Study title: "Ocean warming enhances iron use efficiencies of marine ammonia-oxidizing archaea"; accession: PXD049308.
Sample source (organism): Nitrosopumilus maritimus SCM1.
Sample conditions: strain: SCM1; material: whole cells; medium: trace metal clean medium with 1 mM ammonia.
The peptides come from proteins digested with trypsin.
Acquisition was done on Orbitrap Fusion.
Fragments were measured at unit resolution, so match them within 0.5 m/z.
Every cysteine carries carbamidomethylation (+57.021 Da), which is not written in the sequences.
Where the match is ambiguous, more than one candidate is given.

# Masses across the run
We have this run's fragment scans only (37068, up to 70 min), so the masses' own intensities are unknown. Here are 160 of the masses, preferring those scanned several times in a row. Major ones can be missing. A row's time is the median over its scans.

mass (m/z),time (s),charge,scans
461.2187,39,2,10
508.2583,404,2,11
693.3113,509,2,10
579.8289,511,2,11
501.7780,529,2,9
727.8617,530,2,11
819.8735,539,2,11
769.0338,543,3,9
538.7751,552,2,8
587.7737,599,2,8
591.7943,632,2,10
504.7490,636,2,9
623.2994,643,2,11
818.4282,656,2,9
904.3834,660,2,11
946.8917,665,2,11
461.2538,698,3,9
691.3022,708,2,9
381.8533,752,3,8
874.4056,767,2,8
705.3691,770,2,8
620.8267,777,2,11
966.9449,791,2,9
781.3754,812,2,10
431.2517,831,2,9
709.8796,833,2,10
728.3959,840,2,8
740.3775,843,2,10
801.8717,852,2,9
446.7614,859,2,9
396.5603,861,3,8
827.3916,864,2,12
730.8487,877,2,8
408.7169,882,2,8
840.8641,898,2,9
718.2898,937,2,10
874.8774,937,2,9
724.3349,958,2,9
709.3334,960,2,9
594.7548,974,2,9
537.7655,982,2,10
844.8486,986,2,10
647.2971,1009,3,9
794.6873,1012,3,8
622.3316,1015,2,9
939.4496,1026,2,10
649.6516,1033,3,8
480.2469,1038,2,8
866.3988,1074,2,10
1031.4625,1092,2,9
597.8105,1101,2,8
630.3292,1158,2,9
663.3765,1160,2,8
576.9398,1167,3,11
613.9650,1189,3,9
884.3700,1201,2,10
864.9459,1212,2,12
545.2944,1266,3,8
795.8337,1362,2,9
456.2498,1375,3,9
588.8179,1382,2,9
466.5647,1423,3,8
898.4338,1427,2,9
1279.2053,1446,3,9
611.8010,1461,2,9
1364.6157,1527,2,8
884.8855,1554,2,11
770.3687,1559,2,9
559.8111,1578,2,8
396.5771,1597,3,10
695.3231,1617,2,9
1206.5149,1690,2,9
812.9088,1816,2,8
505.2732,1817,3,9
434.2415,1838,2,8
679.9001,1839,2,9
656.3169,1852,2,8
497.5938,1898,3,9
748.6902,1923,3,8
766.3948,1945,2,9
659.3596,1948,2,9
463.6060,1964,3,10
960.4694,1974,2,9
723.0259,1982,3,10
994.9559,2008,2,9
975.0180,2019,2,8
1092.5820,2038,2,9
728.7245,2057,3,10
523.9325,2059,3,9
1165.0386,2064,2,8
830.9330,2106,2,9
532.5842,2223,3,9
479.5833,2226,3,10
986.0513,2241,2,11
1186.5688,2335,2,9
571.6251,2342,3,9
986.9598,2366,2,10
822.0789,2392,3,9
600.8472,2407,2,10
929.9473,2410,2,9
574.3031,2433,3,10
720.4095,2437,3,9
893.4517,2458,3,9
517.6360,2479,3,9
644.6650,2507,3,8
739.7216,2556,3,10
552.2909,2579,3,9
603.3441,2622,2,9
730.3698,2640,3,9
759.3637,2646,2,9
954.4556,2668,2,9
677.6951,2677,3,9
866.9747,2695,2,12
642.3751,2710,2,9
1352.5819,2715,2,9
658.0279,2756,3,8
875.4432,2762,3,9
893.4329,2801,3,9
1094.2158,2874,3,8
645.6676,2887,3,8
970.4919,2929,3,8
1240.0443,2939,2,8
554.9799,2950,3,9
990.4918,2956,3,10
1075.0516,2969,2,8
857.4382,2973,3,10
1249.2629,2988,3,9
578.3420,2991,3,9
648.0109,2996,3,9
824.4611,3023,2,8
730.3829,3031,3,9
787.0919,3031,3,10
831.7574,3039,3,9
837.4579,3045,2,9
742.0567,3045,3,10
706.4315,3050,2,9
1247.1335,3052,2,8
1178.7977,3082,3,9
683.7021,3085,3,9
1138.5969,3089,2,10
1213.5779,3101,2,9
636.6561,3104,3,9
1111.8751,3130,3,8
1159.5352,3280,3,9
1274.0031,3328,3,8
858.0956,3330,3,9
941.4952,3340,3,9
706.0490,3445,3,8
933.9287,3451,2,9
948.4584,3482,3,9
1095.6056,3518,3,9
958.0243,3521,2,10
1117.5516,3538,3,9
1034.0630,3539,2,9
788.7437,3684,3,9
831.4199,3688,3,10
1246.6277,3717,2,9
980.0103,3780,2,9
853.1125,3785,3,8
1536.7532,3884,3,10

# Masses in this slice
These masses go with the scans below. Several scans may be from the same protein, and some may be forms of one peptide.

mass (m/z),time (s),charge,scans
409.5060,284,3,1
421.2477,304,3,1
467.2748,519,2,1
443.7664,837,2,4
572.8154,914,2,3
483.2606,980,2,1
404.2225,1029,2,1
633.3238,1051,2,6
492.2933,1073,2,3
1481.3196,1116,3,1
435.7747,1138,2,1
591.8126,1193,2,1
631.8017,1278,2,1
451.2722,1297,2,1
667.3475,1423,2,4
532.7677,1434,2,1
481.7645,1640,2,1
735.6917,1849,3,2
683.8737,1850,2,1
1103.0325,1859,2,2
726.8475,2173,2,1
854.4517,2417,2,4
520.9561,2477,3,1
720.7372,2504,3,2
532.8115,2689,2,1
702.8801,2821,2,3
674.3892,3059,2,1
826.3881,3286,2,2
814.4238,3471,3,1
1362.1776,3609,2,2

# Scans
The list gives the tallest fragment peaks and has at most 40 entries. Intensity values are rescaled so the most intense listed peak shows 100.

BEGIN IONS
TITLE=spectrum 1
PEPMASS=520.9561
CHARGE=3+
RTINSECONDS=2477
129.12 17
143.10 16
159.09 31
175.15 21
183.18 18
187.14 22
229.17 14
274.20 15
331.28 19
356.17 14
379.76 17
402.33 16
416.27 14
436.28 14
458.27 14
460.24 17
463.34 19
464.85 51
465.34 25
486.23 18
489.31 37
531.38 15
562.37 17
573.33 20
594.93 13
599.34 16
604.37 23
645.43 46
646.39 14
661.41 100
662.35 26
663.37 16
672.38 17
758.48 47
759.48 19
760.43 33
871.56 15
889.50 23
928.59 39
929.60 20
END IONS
Candidates:
1) SGNNFLGILNDIKR, 99%
Matched peaks:
y8^2: 464.85
y6: 758.48
y5: 645.43
y8: 928.59
y1: 175.15
b11^2: 573.33
y8 M+1: 929.60
y6 M+1: 759.48
b7-H2O: 672.38
y6^2: 379.76
b8^2: 402.33
y4: 531.38
y7: 871.56
y7^2: 436.28
y5 M+1: 646.39
y3: 416.27
b4-NH3: 356.17
y10^2: 594.93

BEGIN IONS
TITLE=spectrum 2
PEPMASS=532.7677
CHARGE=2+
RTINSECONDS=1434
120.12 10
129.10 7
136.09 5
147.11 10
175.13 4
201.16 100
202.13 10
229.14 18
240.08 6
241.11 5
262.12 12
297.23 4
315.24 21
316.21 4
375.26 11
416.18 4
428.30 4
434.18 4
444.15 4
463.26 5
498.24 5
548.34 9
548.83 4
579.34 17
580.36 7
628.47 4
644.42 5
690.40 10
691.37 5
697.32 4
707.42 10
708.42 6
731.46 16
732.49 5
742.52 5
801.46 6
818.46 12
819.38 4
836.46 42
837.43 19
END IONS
Candidates:
1) DIEQGFLDK, 99%
Matched peaks:
a2: 201.16
y7: 836.46
y7 M+1: 837.43
b2: 229.14
y5: 579.34
y2: 262.12
y7-H2O: 818.46
y3: 375.26
immonium F: 120.12
b6 or y6-NH3: 690.40
y6: 707.42
y1: 147.11
y1-H2O: 129.10
y5 M+1: 580.36

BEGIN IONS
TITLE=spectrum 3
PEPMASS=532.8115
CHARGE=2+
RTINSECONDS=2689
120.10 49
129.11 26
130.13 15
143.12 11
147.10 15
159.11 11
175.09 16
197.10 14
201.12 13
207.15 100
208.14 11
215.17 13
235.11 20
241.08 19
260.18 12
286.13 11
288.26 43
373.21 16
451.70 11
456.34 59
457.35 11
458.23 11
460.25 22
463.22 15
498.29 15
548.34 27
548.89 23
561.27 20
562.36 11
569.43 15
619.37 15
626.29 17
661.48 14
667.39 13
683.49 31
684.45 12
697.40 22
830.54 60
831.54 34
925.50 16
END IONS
Candidates:
1) SFFNLPVLK, 99%
Matched peaks:
a2: 207.15
y7: 830.54
y4: 456.34
immonium F: 120.10
y7 M+1: 831.54
y6: 683.49
y1-H2O: 129.11
b2: 235.11
y1: 147.10
y5: 569.43
y2: 260.18
y6 M+1: 684.45
y4 M+1: 457.35

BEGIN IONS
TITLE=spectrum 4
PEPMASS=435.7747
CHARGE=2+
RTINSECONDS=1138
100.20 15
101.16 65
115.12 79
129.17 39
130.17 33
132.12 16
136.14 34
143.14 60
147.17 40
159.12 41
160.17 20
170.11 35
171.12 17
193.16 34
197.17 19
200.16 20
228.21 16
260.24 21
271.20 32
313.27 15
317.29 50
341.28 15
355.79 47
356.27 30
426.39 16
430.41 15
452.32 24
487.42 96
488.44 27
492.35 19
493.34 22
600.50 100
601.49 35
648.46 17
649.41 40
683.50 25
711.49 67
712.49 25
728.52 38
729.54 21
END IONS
Candidates:
1) AAQLGLGLK, 99%
Matched peaks:
y6: 600.50
y5: 487.42
a2: 115.12
b2: 143.14
y3: 317.29
y1: 147.17
y1-H2O: 129.17
y7: 728.52
y6 M+1: 601.49
b3: 271.20
y5 M+1: 488.44
y2: 260.24
y7 M+1: 729.54
y4: 430.41

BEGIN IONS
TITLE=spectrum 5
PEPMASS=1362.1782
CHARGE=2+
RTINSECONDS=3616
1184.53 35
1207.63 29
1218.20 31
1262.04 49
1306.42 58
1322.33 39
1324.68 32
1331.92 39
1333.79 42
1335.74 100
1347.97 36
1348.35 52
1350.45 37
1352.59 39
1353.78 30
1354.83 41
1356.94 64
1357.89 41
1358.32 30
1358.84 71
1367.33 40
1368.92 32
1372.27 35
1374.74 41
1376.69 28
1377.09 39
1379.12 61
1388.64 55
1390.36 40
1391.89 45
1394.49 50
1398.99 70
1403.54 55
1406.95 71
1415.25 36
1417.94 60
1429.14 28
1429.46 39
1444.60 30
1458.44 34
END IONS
Candidates:
1) VSENMIGVGNGSDQILDLFLANMASK, 60%
Matched peaks:
y12: 1335.74
b14: 1388.64

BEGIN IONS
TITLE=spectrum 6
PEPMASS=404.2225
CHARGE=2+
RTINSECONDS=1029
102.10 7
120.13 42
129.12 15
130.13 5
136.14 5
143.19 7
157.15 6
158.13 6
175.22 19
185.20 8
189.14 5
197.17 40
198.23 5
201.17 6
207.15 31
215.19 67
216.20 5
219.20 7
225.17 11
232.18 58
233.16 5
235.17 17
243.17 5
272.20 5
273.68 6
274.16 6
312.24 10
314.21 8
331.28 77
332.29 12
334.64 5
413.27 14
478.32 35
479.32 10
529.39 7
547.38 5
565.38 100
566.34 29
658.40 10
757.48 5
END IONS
Candidates:
1) ELSFVGR, 99%
Matched peaks:
y5: 565.38
y3: 331.28
a2: 215.19
y2: 232.18
immonium F: 120.13
y4: 478.32
y5 M+1: 566.34
y1: 175.22
b2-H2O: 225.17
b3-H2O: 312.24
y4 M+1: 479.32
y3-NH3: 314.21
a1: 102.10
y1-NH3: 158.13
y1-H2O: 157.15
b2: 243.17
y5-H2O: 547.38

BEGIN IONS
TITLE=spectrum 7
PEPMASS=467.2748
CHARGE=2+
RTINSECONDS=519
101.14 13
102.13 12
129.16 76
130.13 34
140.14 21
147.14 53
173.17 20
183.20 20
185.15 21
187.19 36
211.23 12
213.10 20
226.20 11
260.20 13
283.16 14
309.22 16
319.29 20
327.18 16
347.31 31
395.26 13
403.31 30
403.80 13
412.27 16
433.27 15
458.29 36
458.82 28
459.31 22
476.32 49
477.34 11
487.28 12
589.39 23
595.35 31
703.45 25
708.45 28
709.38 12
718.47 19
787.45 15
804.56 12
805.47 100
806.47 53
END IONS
Candidates:
1) KPLFETAK, 99%
Matched peaks:
y7: 805.47
y1-H2O: 129.16
y1: 147.14
y7 M+1: 806.47
parent-H2O^2: 458.29
y5: 595.35
y7^2: 403.31
y6: 708.45
y3: 319.29
b7: 787.45
a1: 101.14
y6 M+1: 709.38
b2: 226.20

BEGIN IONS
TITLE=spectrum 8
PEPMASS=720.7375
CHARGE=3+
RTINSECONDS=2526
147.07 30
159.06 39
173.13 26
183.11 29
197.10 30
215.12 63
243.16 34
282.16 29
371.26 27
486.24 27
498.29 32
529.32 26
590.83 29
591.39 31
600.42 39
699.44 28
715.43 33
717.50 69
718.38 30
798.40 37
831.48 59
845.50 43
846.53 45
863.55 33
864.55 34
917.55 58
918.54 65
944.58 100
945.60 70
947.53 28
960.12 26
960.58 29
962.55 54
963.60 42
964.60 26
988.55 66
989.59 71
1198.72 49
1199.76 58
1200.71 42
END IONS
Candidates:
1) TFSKAFGLAGLRIGYFVANK, 35%
2) EIGLVNHVVPLASLQEEALK selected as M+1, 35%
Matched peaks under the best match:
y7: 798.40
y2-H2O: 243.16
y1: 147.07
y10^2: 590.83
y18-H2O^2: 947.53
y6^2: 371.26

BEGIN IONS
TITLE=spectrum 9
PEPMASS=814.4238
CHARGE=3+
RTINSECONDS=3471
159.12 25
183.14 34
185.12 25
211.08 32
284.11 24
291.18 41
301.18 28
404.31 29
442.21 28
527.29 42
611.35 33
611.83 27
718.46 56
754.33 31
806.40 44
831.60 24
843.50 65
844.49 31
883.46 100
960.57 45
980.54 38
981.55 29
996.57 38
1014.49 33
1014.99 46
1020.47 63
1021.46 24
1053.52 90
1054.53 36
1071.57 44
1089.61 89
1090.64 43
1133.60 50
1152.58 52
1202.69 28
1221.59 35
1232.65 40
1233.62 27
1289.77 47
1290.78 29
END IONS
Candidates:
1) RPEDAANELGVSIEEINSIISGK, 99%
Matched peaks:
b8: 883.46
b10: 1053.52
y10: 1089.61
y7: 718.46
b11: 1152.58
y12: 1289.77
y9: 960.57
y10 M+1: 1090.64
b10^2: 527.29
y3: 291.18
b9: 996.57
b10 M+1: 1054.53
b12-H2O^2: 611.35
b7: 754.33
y4: 404.31
y12 M+1: 1290.78
b8^2: 442.21
y11: 1202.69
y8: 831.60

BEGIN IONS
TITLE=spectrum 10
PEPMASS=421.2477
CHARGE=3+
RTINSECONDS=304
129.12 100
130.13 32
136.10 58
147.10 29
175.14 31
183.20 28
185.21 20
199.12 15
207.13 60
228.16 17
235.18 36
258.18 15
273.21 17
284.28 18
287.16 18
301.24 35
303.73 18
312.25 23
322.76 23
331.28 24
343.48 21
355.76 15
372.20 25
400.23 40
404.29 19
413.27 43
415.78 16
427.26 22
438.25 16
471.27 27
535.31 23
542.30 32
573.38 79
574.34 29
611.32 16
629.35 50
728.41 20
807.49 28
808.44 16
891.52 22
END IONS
Candidates:
1) KVINPHPTVEK, 99%
Matched peaks:
y1-H2O: 129.12
y5: 573.38
y1: 147.10
y5 M+1: 574.34
y7: 807.49
y7^2: 404.29
y5^2: 287.16
b2: 228.16
b4-NH3: 438.25
y7 M+1: 808.44
y6^2: 355.76
y2-H2O: 258.18

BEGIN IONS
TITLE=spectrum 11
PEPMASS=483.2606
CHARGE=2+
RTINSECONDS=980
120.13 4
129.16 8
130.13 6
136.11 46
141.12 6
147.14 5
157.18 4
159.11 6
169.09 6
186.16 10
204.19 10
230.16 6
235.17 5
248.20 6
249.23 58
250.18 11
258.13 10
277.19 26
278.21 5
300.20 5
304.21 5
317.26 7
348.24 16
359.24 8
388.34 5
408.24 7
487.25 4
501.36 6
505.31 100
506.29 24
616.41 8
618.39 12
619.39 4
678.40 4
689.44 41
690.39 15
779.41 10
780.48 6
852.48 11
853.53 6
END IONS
Candidates:
1) LYAIPCTK, 99%
Matched peaks:
y4: 505.31
a2: 249.23
immonium Y: 136.11
y6: 689.44
b2: 277.19
y4 M+1: 506.29
b3: 348.24
y6 M+1: 690.39
y5: 618.39
y7: 852.48
y1-H2O: 129.16
y3: 408.24
y2-H2O: 230.16
y7 M+1: 853.53
y2: 248.20
y1: 147.14
y5 M+1: 619.39
y4-H2O: 487.25

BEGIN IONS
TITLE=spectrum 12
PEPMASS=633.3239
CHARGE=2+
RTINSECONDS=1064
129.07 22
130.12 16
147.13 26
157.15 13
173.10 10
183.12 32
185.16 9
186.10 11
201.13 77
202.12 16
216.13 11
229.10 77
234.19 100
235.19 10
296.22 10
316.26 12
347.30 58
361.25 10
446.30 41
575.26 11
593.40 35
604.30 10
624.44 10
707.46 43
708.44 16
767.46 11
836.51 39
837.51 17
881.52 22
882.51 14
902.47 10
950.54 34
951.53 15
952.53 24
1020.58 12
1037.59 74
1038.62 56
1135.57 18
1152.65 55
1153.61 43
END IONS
Candidates:
1) LDSNENFVISK, 99%
Matched peaks:
y2: 234.19
b2: 229.10
a2: 201.13
y9: 1037.59
y3: 347.30
y9 M+1: 1038.62
y10: 1152.65
y10 M+1: 1153.61
y6: 707.46
y4: 446.30
y7: 836.51
y5: 593.40
y8: 950.54
y1: 147.13
y1-H2O: 129.07
y10-NH3: 1135.57
y7 M+1: 837.51
y6 M+1: 708.44
y8 M+1: 951.53
y9-NH3: 1020.58
b3: 316.26
y2-H2O: 216.13
parent-H2O^2: 624.44
b8-NH3: 902.47

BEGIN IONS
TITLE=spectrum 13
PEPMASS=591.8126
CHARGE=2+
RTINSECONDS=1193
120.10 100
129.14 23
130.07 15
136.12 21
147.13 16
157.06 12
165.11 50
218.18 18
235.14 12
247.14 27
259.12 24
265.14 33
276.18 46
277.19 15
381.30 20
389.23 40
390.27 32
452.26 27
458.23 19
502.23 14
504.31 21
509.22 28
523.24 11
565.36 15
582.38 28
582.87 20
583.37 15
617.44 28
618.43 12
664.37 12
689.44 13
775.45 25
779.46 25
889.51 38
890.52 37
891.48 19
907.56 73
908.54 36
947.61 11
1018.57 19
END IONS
Candidates:
1) FQQDVIAYAK, 99%
Matched peaks:
y8: 907.56
b2: 276.18
y8 M+1: 908.54
y4: 452.26
y7: 779.46
b2-NH3: 259.12
y1-H2O: 129.14
immonium Y: 136.12
parent-H2O^2: 582.87
y3: 381.30
b9-H2O or y9-NH3: 1018.57
y2: 218.18
y1: 147.13
y5: 565.36
b4-NH3: 502.23
y6: 664.37

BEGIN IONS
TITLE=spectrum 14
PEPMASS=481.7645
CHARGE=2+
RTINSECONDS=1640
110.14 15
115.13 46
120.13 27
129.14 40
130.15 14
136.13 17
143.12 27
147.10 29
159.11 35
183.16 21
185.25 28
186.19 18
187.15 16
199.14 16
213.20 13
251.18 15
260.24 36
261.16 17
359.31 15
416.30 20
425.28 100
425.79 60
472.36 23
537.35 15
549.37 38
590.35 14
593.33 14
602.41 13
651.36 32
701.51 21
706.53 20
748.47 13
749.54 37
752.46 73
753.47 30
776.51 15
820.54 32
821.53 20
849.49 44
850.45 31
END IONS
Candidates:
1) LPTFDELK, 98%
Matched peaks:
y7^2: 425.28
y6: 752.46
y7: 849.49
y1-H2O: 129.14
y2: 260.24
y5: 651.36
y7 M+1: 850.45
y6 M+1: 753.47
y1: 147.10
immonium F: 120.13
a2: 183.16

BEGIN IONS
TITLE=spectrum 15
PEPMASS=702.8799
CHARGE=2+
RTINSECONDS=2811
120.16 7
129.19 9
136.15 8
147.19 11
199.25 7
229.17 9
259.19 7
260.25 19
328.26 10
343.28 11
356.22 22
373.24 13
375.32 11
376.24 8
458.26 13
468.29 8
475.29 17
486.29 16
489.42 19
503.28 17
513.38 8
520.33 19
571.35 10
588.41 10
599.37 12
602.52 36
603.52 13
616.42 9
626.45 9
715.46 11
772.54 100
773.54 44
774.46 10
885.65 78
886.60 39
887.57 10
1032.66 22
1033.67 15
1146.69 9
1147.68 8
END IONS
Against scan 1, this peptide measures about 156.10 Da lighter. Moved by the same mass: scan 1's y3 to 260.25 (y2 here), y4 to 375.32 (y3 here), y5 to 489.42 (y4 here), y6 to 602.52 (y5 here), y7 to 715.46 (y6 here).
Candidates:
1) SGNNFLGILNDIK, 99%
Matched peaks:
y7: 772.54
y8: 885.65
y7 M+1: 773.54
y8 M+1: 886.60
y5: 602.52
y9: 1032.66
b4-NH3: 356.22
y4: 489.42
b5: 520.33
y2: 260.25
b5-NH3: 503.28
y9 M+1: 1033.67
y5 M+1: 603.52
b4: 373.24
y1: 147.19
y6: 715.46
y3: 375.32
y10: 1146.69
b6-NH3: 616.42
y1-H2O: 129.19
y10 M+1: 1147.68
immonium F: 120.16
b3: 259.19

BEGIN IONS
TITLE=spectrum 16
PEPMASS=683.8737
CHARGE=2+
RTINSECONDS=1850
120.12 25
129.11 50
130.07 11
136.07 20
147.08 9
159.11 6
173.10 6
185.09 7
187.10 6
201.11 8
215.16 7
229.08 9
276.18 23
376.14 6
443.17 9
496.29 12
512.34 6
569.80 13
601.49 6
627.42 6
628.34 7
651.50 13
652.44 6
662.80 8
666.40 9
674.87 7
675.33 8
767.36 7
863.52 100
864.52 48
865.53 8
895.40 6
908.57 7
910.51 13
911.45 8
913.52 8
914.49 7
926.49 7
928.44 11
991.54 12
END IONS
Candidates:
1) IDFKPDSYLIR, 99%
Matched peaks:
y7: 863.52
y7 M+1: 864.52
immonium F: 120.12
immonium Y: 136.07
y5: 651.50
y9^2: 569.80
y8: 991.54
y8^2: 496.29
b2: 229.08
a2: 201.11
parent-H2O^2: 674.87
b5: 601.49
y5 M+1: 652.44
y10^2: 627.42
b3: 376.14

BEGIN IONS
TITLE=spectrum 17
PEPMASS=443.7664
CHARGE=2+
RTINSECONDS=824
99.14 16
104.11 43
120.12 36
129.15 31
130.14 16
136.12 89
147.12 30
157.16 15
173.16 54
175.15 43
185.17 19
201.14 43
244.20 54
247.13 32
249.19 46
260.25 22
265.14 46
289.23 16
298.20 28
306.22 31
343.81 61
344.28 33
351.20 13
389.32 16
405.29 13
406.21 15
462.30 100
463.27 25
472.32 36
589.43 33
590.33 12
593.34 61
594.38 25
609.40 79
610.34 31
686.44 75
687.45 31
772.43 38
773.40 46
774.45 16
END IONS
Candidates:
1) ISPSLIEK, 99%
Matched peaks:
y6: 686.44
y6^2: 343.81
b6-H2O: 593.34
a2: 173.16
y7: 773.40
b2: 201.14
y5: 589.43
y1-H2O: 129.15
y6 M+1: 687.45
y1: 147.12
b3: 298.20
b6-H2O M+1: 594.38
y7 M+1: 774.45
y3: 389.32
y5 M+1: 590.33

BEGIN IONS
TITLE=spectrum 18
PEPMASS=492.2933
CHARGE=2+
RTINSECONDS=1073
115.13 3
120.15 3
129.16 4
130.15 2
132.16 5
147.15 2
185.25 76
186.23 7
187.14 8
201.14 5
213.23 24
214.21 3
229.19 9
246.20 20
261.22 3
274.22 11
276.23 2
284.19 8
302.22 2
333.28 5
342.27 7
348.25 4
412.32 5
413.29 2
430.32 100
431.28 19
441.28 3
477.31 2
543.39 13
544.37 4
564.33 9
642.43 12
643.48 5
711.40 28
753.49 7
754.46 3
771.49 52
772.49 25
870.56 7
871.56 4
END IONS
Candidates:
1) LVEVIPGEK, 99%
Matched peaks:
y4: 430.32
a2: 185.25
y7: 771.49
y7 M+1: 772.49
b2: 213.23
y4 M+1: 431.28
y5: 543.39
y6: 642.43
y8: 870.56
y7-H2O: 753.49
b3: 342.27
y4-H2O: 412.32
y6 M+1: 643.48
y3: 333.28
y8 M+1: 871.56
y1-H2O: 129.16
y5 M+1: 544.37
b4: 441.28
y2: 276.23
y1: 147.15

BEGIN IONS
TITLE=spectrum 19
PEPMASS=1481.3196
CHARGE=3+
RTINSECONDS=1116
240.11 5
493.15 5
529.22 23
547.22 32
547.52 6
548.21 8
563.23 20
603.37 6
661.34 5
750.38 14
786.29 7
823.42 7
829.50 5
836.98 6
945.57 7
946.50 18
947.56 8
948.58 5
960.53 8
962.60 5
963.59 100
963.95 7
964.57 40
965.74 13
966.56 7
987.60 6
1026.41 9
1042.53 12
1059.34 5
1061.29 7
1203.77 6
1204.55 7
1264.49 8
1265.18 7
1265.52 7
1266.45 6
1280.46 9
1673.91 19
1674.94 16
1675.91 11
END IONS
Candidates: unassigned

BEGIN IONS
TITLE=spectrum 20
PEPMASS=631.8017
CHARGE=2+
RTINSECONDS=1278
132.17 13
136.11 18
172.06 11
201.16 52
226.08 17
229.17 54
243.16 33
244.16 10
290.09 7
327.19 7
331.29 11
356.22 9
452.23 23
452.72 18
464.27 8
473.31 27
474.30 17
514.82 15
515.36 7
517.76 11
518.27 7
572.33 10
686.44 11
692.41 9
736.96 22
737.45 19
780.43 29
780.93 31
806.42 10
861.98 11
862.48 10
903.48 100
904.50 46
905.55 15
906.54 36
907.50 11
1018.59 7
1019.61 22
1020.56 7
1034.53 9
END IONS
Candidates:
1) DLMPNDLTESK, 99%
Matched peaks:
y8: 903.48
b2: 229.17
a2: 201.16
y8 M+1: 904.50
y8^2: 452.23
y9^2: 517.76
b6: 686.44
y7: 806.42
y9: 1034.53
y6: 692.41
y4: 464.27

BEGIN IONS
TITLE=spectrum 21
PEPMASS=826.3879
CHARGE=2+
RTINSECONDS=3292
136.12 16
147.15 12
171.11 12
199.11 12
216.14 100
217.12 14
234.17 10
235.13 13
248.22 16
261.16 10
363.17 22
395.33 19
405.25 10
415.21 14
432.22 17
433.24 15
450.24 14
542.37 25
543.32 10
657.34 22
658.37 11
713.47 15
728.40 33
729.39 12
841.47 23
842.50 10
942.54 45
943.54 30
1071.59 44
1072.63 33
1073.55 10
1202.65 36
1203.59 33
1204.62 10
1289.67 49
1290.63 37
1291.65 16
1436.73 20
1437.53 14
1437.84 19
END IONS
Candidates:
1) TNFSMETLADFFTK, 99%
Matched peaks:
b2: 216.14
y11: 1289.67
y8: 942.54
y9: 1071.59
y11 M+1: 1290.63
y10: 1202.65
y9 M+1: 1072.63
y10 M+1: 1203.59
y6: 728.40
y8 M+1: 943.54
y4: 542.37
y7: 841.47
b3: 363.17
y5: 657.34
y12: 1436.73
y3: 395.33
b4-H2O: 432.22
y2: 248.22
b4: 450.24
b2-NH3: 199.11
y1: 147.15
y6 M+1: 729.39
y5 M+1: 658.37
y4 M+1: 543.32
y7 M+1: 842.50

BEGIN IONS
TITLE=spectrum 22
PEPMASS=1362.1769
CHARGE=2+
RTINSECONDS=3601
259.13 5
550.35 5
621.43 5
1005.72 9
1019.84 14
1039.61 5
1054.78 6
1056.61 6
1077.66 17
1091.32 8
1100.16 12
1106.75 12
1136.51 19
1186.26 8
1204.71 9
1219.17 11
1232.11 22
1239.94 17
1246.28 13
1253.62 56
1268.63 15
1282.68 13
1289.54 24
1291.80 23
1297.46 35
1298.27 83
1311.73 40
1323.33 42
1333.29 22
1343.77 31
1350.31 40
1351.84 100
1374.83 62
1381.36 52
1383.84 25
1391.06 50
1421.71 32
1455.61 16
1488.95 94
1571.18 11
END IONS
Candidates:
1) VSENMIGVGNGSDQILDLFLANMASK, 60%
Matched peaks:
y23^2 or y11-H2O: 1204.71
y10-H2O: 1091.32
y6: 621.43
y5: 550.35

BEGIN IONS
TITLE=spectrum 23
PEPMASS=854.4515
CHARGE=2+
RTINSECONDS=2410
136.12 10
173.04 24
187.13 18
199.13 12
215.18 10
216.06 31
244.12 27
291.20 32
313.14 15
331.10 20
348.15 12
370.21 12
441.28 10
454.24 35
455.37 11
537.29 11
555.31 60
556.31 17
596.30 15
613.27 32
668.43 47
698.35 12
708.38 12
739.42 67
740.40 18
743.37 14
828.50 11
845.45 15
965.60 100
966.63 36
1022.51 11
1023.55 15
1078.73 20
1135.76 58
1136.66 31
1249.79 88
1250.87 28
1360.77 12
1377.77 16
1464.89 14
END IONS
Candidates:
1) DGASQNGLILALTYGSK, 99%
Matched peaks:
y9: 965.60
y12: 1249.79
y7: 739.42
y5: 555.31
y11: 1135.76
y6: 668.43
y9 M+1: 966.63
y4: 454.24
y3: 291.20
b7-NH3: 613.27
y11 M+1: 1136.66
a3: 216.06
y12 M+1: 1250.87
b3: 244.12
b2: 173.04
b4: 331.10
y10: 1078.73
y7 M+1: 740.40
y13: 1377.77
parent-H2O^2: 845.45
b4-H2O: 313.14
b11-NH3: 1023.55
y14: 1464.89
b8: 743.37
y13-NH3: 1360.77
b11-H2O: 1022.51
y5-H2O: 537.29
y4 M+1: 455.37
immonium Y: 136.12
b5-H2O: 441.28

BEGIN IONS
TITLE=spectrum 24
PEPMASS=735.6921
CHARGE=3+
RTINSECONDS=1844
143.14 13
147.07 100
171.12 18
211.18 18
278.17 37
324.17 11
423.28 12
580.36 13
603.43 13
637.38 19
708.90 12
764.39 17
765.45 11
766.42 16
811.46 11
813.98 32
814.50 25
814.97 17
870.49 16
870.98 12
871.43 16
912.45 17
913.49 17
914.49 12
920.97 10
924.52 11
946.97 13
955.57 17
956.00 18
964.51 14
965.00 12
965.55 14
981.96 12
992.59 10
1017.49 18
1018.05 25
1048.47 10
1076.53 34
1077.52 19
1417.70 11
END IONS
Candidates:
1) LAEEHGEFYKPDPLLTSMQ, 99%
Matched peaks:
y1: 147.07
y2: 278.17
b9: 1076.53
b6: 637.38
b9 M+1: 1077.52
b8: 913.49
b17-H2O^2: 955.57
b15^2: 870.49
b7: 766.42
b17^2: 964.51
b5: 580.36
b12^2: 708.90
b8 M+1: 914.49
b16^2: 920.97

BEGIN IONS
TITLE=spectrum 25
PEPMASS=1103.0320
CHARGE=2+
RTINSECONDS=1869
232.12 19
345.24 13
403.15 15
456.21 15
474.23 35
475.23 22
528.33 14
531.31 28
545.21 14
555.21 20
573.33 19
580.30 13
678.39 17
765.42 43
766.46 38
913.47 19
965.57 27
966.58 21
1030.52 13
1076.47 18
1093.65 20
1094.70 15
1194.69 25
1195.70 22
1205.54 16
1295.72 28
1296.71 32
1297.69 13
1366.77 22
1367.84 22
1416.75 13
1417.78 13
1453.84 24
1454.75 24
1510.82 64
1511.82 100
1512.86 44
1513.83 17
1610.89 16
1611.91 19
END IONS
Same neutral mass as scan 24, in a different charge state and at about the same time. Shared peaks include scan 24's b5, b8 and b9.
Candidates:
1) LAEEHGEFYKPDPLLTSMQ, 90%
Matched peaks:
b8: 913.47
b9: 1076.47
b5: 580.30
b12 M+1: 1417.78
b12: 1416.75

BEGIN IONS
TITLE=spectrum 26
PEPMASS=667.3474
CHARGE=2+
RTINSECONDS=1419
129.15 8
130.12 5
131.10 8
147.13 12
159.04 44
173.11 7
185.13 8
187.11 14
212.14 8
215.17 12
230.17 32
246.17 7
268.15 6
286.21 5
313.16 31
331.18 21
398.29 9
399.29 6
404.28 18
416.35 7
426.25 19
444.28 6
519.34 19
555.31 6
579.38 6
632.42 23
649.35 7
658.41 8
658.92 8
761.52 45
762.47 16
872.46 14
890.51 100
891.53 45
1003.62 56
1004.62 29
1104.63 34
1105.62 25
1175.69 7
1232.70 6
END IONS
Candidates:
1) TGATLEEIDSAVK, 99%
Matched peaks:
y8: 890.51
y9: 1003.62
y7: 761.52
y8 M+1: 891.53
b2: 159.04
y10: 1104.63
b3: 230.17
b4-H2O: 313.16
y9 M+1: 1004.62
y10 M+1: 1105.62
y6: 632.42
b4: 331.18
y5: 519.34
b5-H2O: 426.25
y4: 404.28
y7 M+1: 762.47
y8-H2O: 872.46
y1: 147.13
a2: 131.10
parent-H2O^2: 658.41
y1-H2O: 129.15
b3-H2O: 212.14
y2: 246.17
y11: 1175.69
a5: 416.35
b6-H2O: 555.31
b5: 444.28
y11-H2O^2: 579.38
y12: 1232.70

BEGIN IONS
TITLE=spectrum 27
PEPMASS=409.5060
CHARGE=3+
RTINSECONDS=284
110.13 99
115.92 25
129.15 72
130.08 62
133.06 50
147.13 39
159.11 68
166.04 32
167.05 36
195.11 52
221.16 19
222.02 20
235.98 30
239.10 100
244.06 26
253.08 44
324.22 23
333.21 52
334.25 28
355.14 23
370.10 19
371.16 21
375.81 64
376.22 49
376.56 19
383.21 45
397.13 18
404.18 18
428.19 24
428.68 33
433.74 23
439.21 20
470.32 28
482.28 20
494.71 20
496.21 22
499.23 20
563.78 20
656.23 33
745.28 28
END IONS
Candidates:
1) THDQCDHWK, 99%
Matched peaks:
b2: 239.10
immonium H: 110.13
y1-H2O: 129.15
immonium W: 159.11
y8^3: 375.81
y2: 333.21
y1: 147.13
y5: 745.28
y3: 470.32
y6-H2O^2: 428.19
y7^2: 494.71
b4: 482.28
b6-H2O^2 or y8-H2O^3: 370.10
b2-H2O: 221.16

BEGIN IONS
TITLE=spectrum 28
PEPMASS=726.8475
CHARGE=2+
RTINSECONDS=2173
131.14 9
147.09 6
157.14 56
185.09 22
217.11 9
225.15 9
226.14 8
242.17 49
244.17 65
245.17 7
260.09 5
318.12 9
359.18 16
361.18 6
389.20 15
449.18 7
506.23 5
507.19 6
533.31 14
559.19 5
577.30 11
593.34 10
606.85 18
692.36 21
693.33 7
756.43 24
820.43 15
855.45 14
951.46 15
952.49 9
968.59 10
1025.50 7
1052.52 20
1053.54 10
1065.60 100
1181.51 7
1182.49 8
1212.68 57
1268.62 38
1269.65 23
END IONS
Candidates:
1) AISETMQWFDPK, 99%
Matched peaks:
y2 or a3: 244.17
a2: 157.14
y10: 1268.62
y10 M+1: 1269.65
b2: 185.09
y5: 692.36
y8: 1052.52
y3: 359.18
y7: 951.46
y6: 820.43
y8 M+1: 1053.54
y7 M+1: 952.49
y5 M+1: 693.33
y1: 147.09
y4: 506.23

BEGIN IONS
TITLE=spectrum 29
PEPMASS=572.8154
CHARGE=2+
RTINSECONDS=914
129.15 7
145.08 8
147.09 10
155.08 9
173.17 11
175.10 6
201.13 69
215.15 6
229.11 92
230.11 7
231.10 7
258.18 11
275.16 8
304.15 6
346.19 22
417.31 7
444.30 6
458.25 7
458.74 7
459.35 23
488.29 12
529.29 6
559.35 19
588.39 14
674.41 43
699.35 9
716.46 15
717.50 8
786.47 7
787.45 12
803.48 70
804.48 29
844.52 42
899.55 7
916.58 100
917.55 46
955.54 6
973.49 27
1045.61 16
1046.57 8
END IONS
Candidates:
1) VELSQELAQK, 99%
Matched peaks:
y8: 916.58
b2: 229.11
y7: 803.48
a2: 201.13
y8 M+1: 917.55
y7 M+1: 804.48
y4: 459.35
y3: 346.19
y9: 1045.61
y6: 716.46
y5: 588.39
y2-NH3: 258.18
y1: 147.09
y6-NH3: 699.35
y2: 275.16
y9 M+1: 1046.57
y6 M+1: 717.50
y8-NH3: 899.55
y1-H2O: 129.15
y8^2: 458.74
y7-NH3: 786.47
a5: 529.29

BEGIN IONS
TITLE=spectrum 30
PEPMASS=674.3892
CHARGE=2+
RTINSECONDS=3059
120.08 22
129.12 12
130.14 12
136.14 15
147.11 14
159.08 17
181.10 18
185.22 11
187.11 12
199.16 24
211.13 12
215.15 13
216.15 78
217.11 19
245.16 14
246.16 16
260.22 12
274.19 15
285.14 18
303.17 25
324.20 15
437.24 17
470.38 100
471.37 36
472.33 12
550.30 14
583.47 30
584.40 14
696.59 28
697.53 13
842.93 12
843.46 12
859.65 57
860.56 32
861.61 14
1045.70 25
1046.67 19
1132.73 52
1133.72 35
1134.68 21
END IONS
Candidates:
1) SQSWYLLPLLK, 99%
Matched peaks:
y4: 470.38
b2: 216.15
y7: 859.65
y9: 1132.73
y4 M+1: 471.37
y9 M+1: 1133.72
y7 M+1: 860.56
y5: 583.47
y6: 696.59
y8: 1045.70
b3: 303.17
b2-NH3: 199.16
y8 M+1: 1046.67
b3-H2O: 285.14
immonium W: 159.08
immonium Y: 136.14
y1: 147.11
y5 M+1: 584.40
y6 M+1: 697.53
y1-NH3: 130.14
y2: 260.22
y1-H2O: 129.12

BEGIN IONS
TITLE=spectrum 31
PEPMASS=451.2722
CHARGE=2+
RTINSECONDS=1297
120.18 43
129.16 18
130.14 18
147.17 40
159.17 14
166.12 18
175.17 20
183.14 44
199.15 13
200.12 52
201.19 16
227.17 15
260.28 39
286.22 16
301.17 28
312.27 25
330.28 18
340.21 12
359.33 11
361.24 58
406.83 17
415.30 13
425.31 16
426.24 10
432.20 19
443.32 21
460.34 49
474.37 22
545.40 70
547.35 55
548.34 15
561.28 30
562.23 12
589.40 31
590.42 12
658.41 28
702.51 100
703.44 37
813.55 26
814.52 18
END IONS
Candidates:
1) AQLESLIK, 99%
Matched peaks:
y6: 702.51
b2: 200.12
y4: 460.34
b2-NH3: 183.14
y1: 147.17
y2: 260.28
y6 M+1: 703.44
y5: 589.40
y7-NH3: 813.55
y1-H2O: 129.16
b4-NH3: 425.31
y5 M+1: 590.42

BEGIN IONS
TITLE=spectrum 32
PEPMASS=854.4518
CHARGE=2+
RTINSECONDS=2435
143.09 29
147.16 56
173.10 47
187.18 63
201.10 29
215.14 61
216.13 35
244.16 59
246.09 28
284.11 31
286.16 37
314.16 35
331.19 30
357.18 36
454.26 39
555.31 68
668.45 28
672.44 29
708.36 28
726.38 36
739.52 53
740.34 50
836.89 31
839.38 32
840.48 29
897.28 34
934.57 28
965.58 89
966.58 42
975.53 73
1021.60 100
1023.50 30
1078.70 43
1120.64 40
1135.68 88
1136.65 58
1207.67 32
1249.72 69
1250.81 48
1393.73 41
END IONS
The same precursor as scan 23 and at about the same time. The peaks in common include that scan's y4, y5, y6, y7, y9, y10, y11 and y12.
Candidates:
1) DGASQNGLILALTYGSK, 99%
Matched peaks:
y9: 965.58
y11: 1135.68
y12: 1249.72
y5: 555.31
b3: 244.16
y11 M+1: 1136.65
y1: 147.16
y7: 739.52
y12 M+1: 1250.81
b2: 173.10
y10: 1078.70
y9 M+1: 966.58
y4: 454.26
b8-NH3: 726.38
b9-NH3: 839.38
b4: 331.19
b11-NH3: 1023.50
y6: 668.45

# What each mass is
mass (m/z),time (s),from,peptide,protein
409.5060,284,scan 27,THDQCDHWK,mpnS
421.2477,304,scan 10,KVINPHPTVEK,3-hydroxybutyryl-CoA dehydrogenase (A9A3J2)
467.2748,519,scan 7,KPLFETAK,3-hydroxybutyryl-CoA dehydrogenase (A9A3J2)
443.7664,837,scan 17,ISPSLIEK,mpnS
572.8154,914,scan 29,VELSQELAQK,3-hydroxybutyryl-CoA dehydrogenase (A9A3J2)
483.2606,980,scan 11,LYAIPCTK,Aminotransferase class I and II (A9A5X5)
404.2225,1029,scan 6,ELSFVGR,mpnS
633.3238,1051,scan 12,LDSNENFVISK,Aminotransferase class I and II (A9A5X5)
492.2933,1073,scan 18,LVEVIPGEK,3-hydroxybutyryl-CoA dehydrogenase (A9A3J2)
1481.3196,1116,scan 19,unknown,-
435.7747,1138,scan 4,AAQLGLGLK,3-hydroxybutyryl-CoA dehydrogenase (A9A3J2)
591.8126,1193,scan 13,FQQDVIAYAK,Aminotransferase class I and II (A9A5X5)
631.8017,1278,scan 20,DLMPNDLTESK,mpnS
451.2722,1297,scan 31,AQLESLIK,Aminotransferase class I and II (A9A5X5)
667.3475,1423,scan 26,TGATLEEIDSAVK,3-hydroxybutyryl-CoA dehydrogenase (A9A3J2)
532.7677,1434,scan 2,DIEQGFLDK,3-hydroxybutyryl-CoA dehydrogenase (A9A3J2)
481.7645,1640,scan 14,LPTFDELK,mpnS
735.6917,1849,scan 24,LAEEHGEFYKPDPLLTSMQ,3-hydroxybutyryl-CoA dehydrogenase (A9A3J2)
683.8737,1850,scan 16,IDFKPDSYLIR,mpnS
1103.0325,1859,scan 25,LAEEHGEFYKPDPLLTSMQ,3-hydroxybutyryl-CoA dehydrogenase (A9A3J2)
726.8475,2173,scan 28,AISETMQWFDPK,mpnS
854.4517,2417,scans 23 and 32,DGASQNGLILALTYGSK,mpnS
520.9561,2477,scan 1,SGNNFLGILNDIKR,mpnS
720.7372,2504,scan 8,TFSKAFGLAGLRIGYFVANK (only a guess),"Aminotransferase class I and II (A9A5X5), if the peptide is right"
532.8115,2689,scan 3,SFFNLPVLK,Methyltransferase type 12 (A9A145)
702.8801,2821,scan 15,SGNNFLGILNDIK,mpnS
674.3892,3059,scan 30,SQSWYLLPLLK,Methyltransferase type 12 (A9A145)
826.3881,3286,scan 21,TNFSMETLADFFTK,mpnS
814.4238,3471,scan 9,RPEDAANELGVSIEEINSIISGK,mpnS
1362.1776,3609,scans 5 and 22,VSENMIGVGNGSDQILDLFLANMASK (uncertain),"Aminotransferase class I and II (A9A5X5), if the peptide is right"

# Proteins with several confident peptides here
- Scans 1, 6, 9, 14, 15, 16, 17, 20, 21, 23, 27, 28 and 32: 12 peptides of Methylphosphonate synthase (mpnS, A9A1T2). These scans cover residues 5-52, 55-62, 196-212, 265-278, 281-288, 300-310, 315-323, 430-436 and 442-453 of its 457 residues.
- Scans 2, 4, 7, 10, 18, 24, 25, 26 and 29: 8 peptides of 3-hydroxybutyryl-CoA dehydrogenase (Nmar_1028, A9A3J2). These scans cover residues 33-41, 151-159, 209-221, 255-265, 291-300, 331-347 and 361-379 of its 379 residues.
- Scans 3 and 30: 2 peptides of Methyltransferase type 12 (Nmar_0106, A9A145). These scans cover residues 30-38 and 110-120 of its 306 residues.
- Scans 11, 12, 13 and 31: 4 peptides of Aminotransferase class I and II (Nmar_1557, A9A5X5). These scans cover residues 31-41, 43-52, 123-130 and 170-177 of its 356 residues. Scans 5, 8 and 22 may belong here too.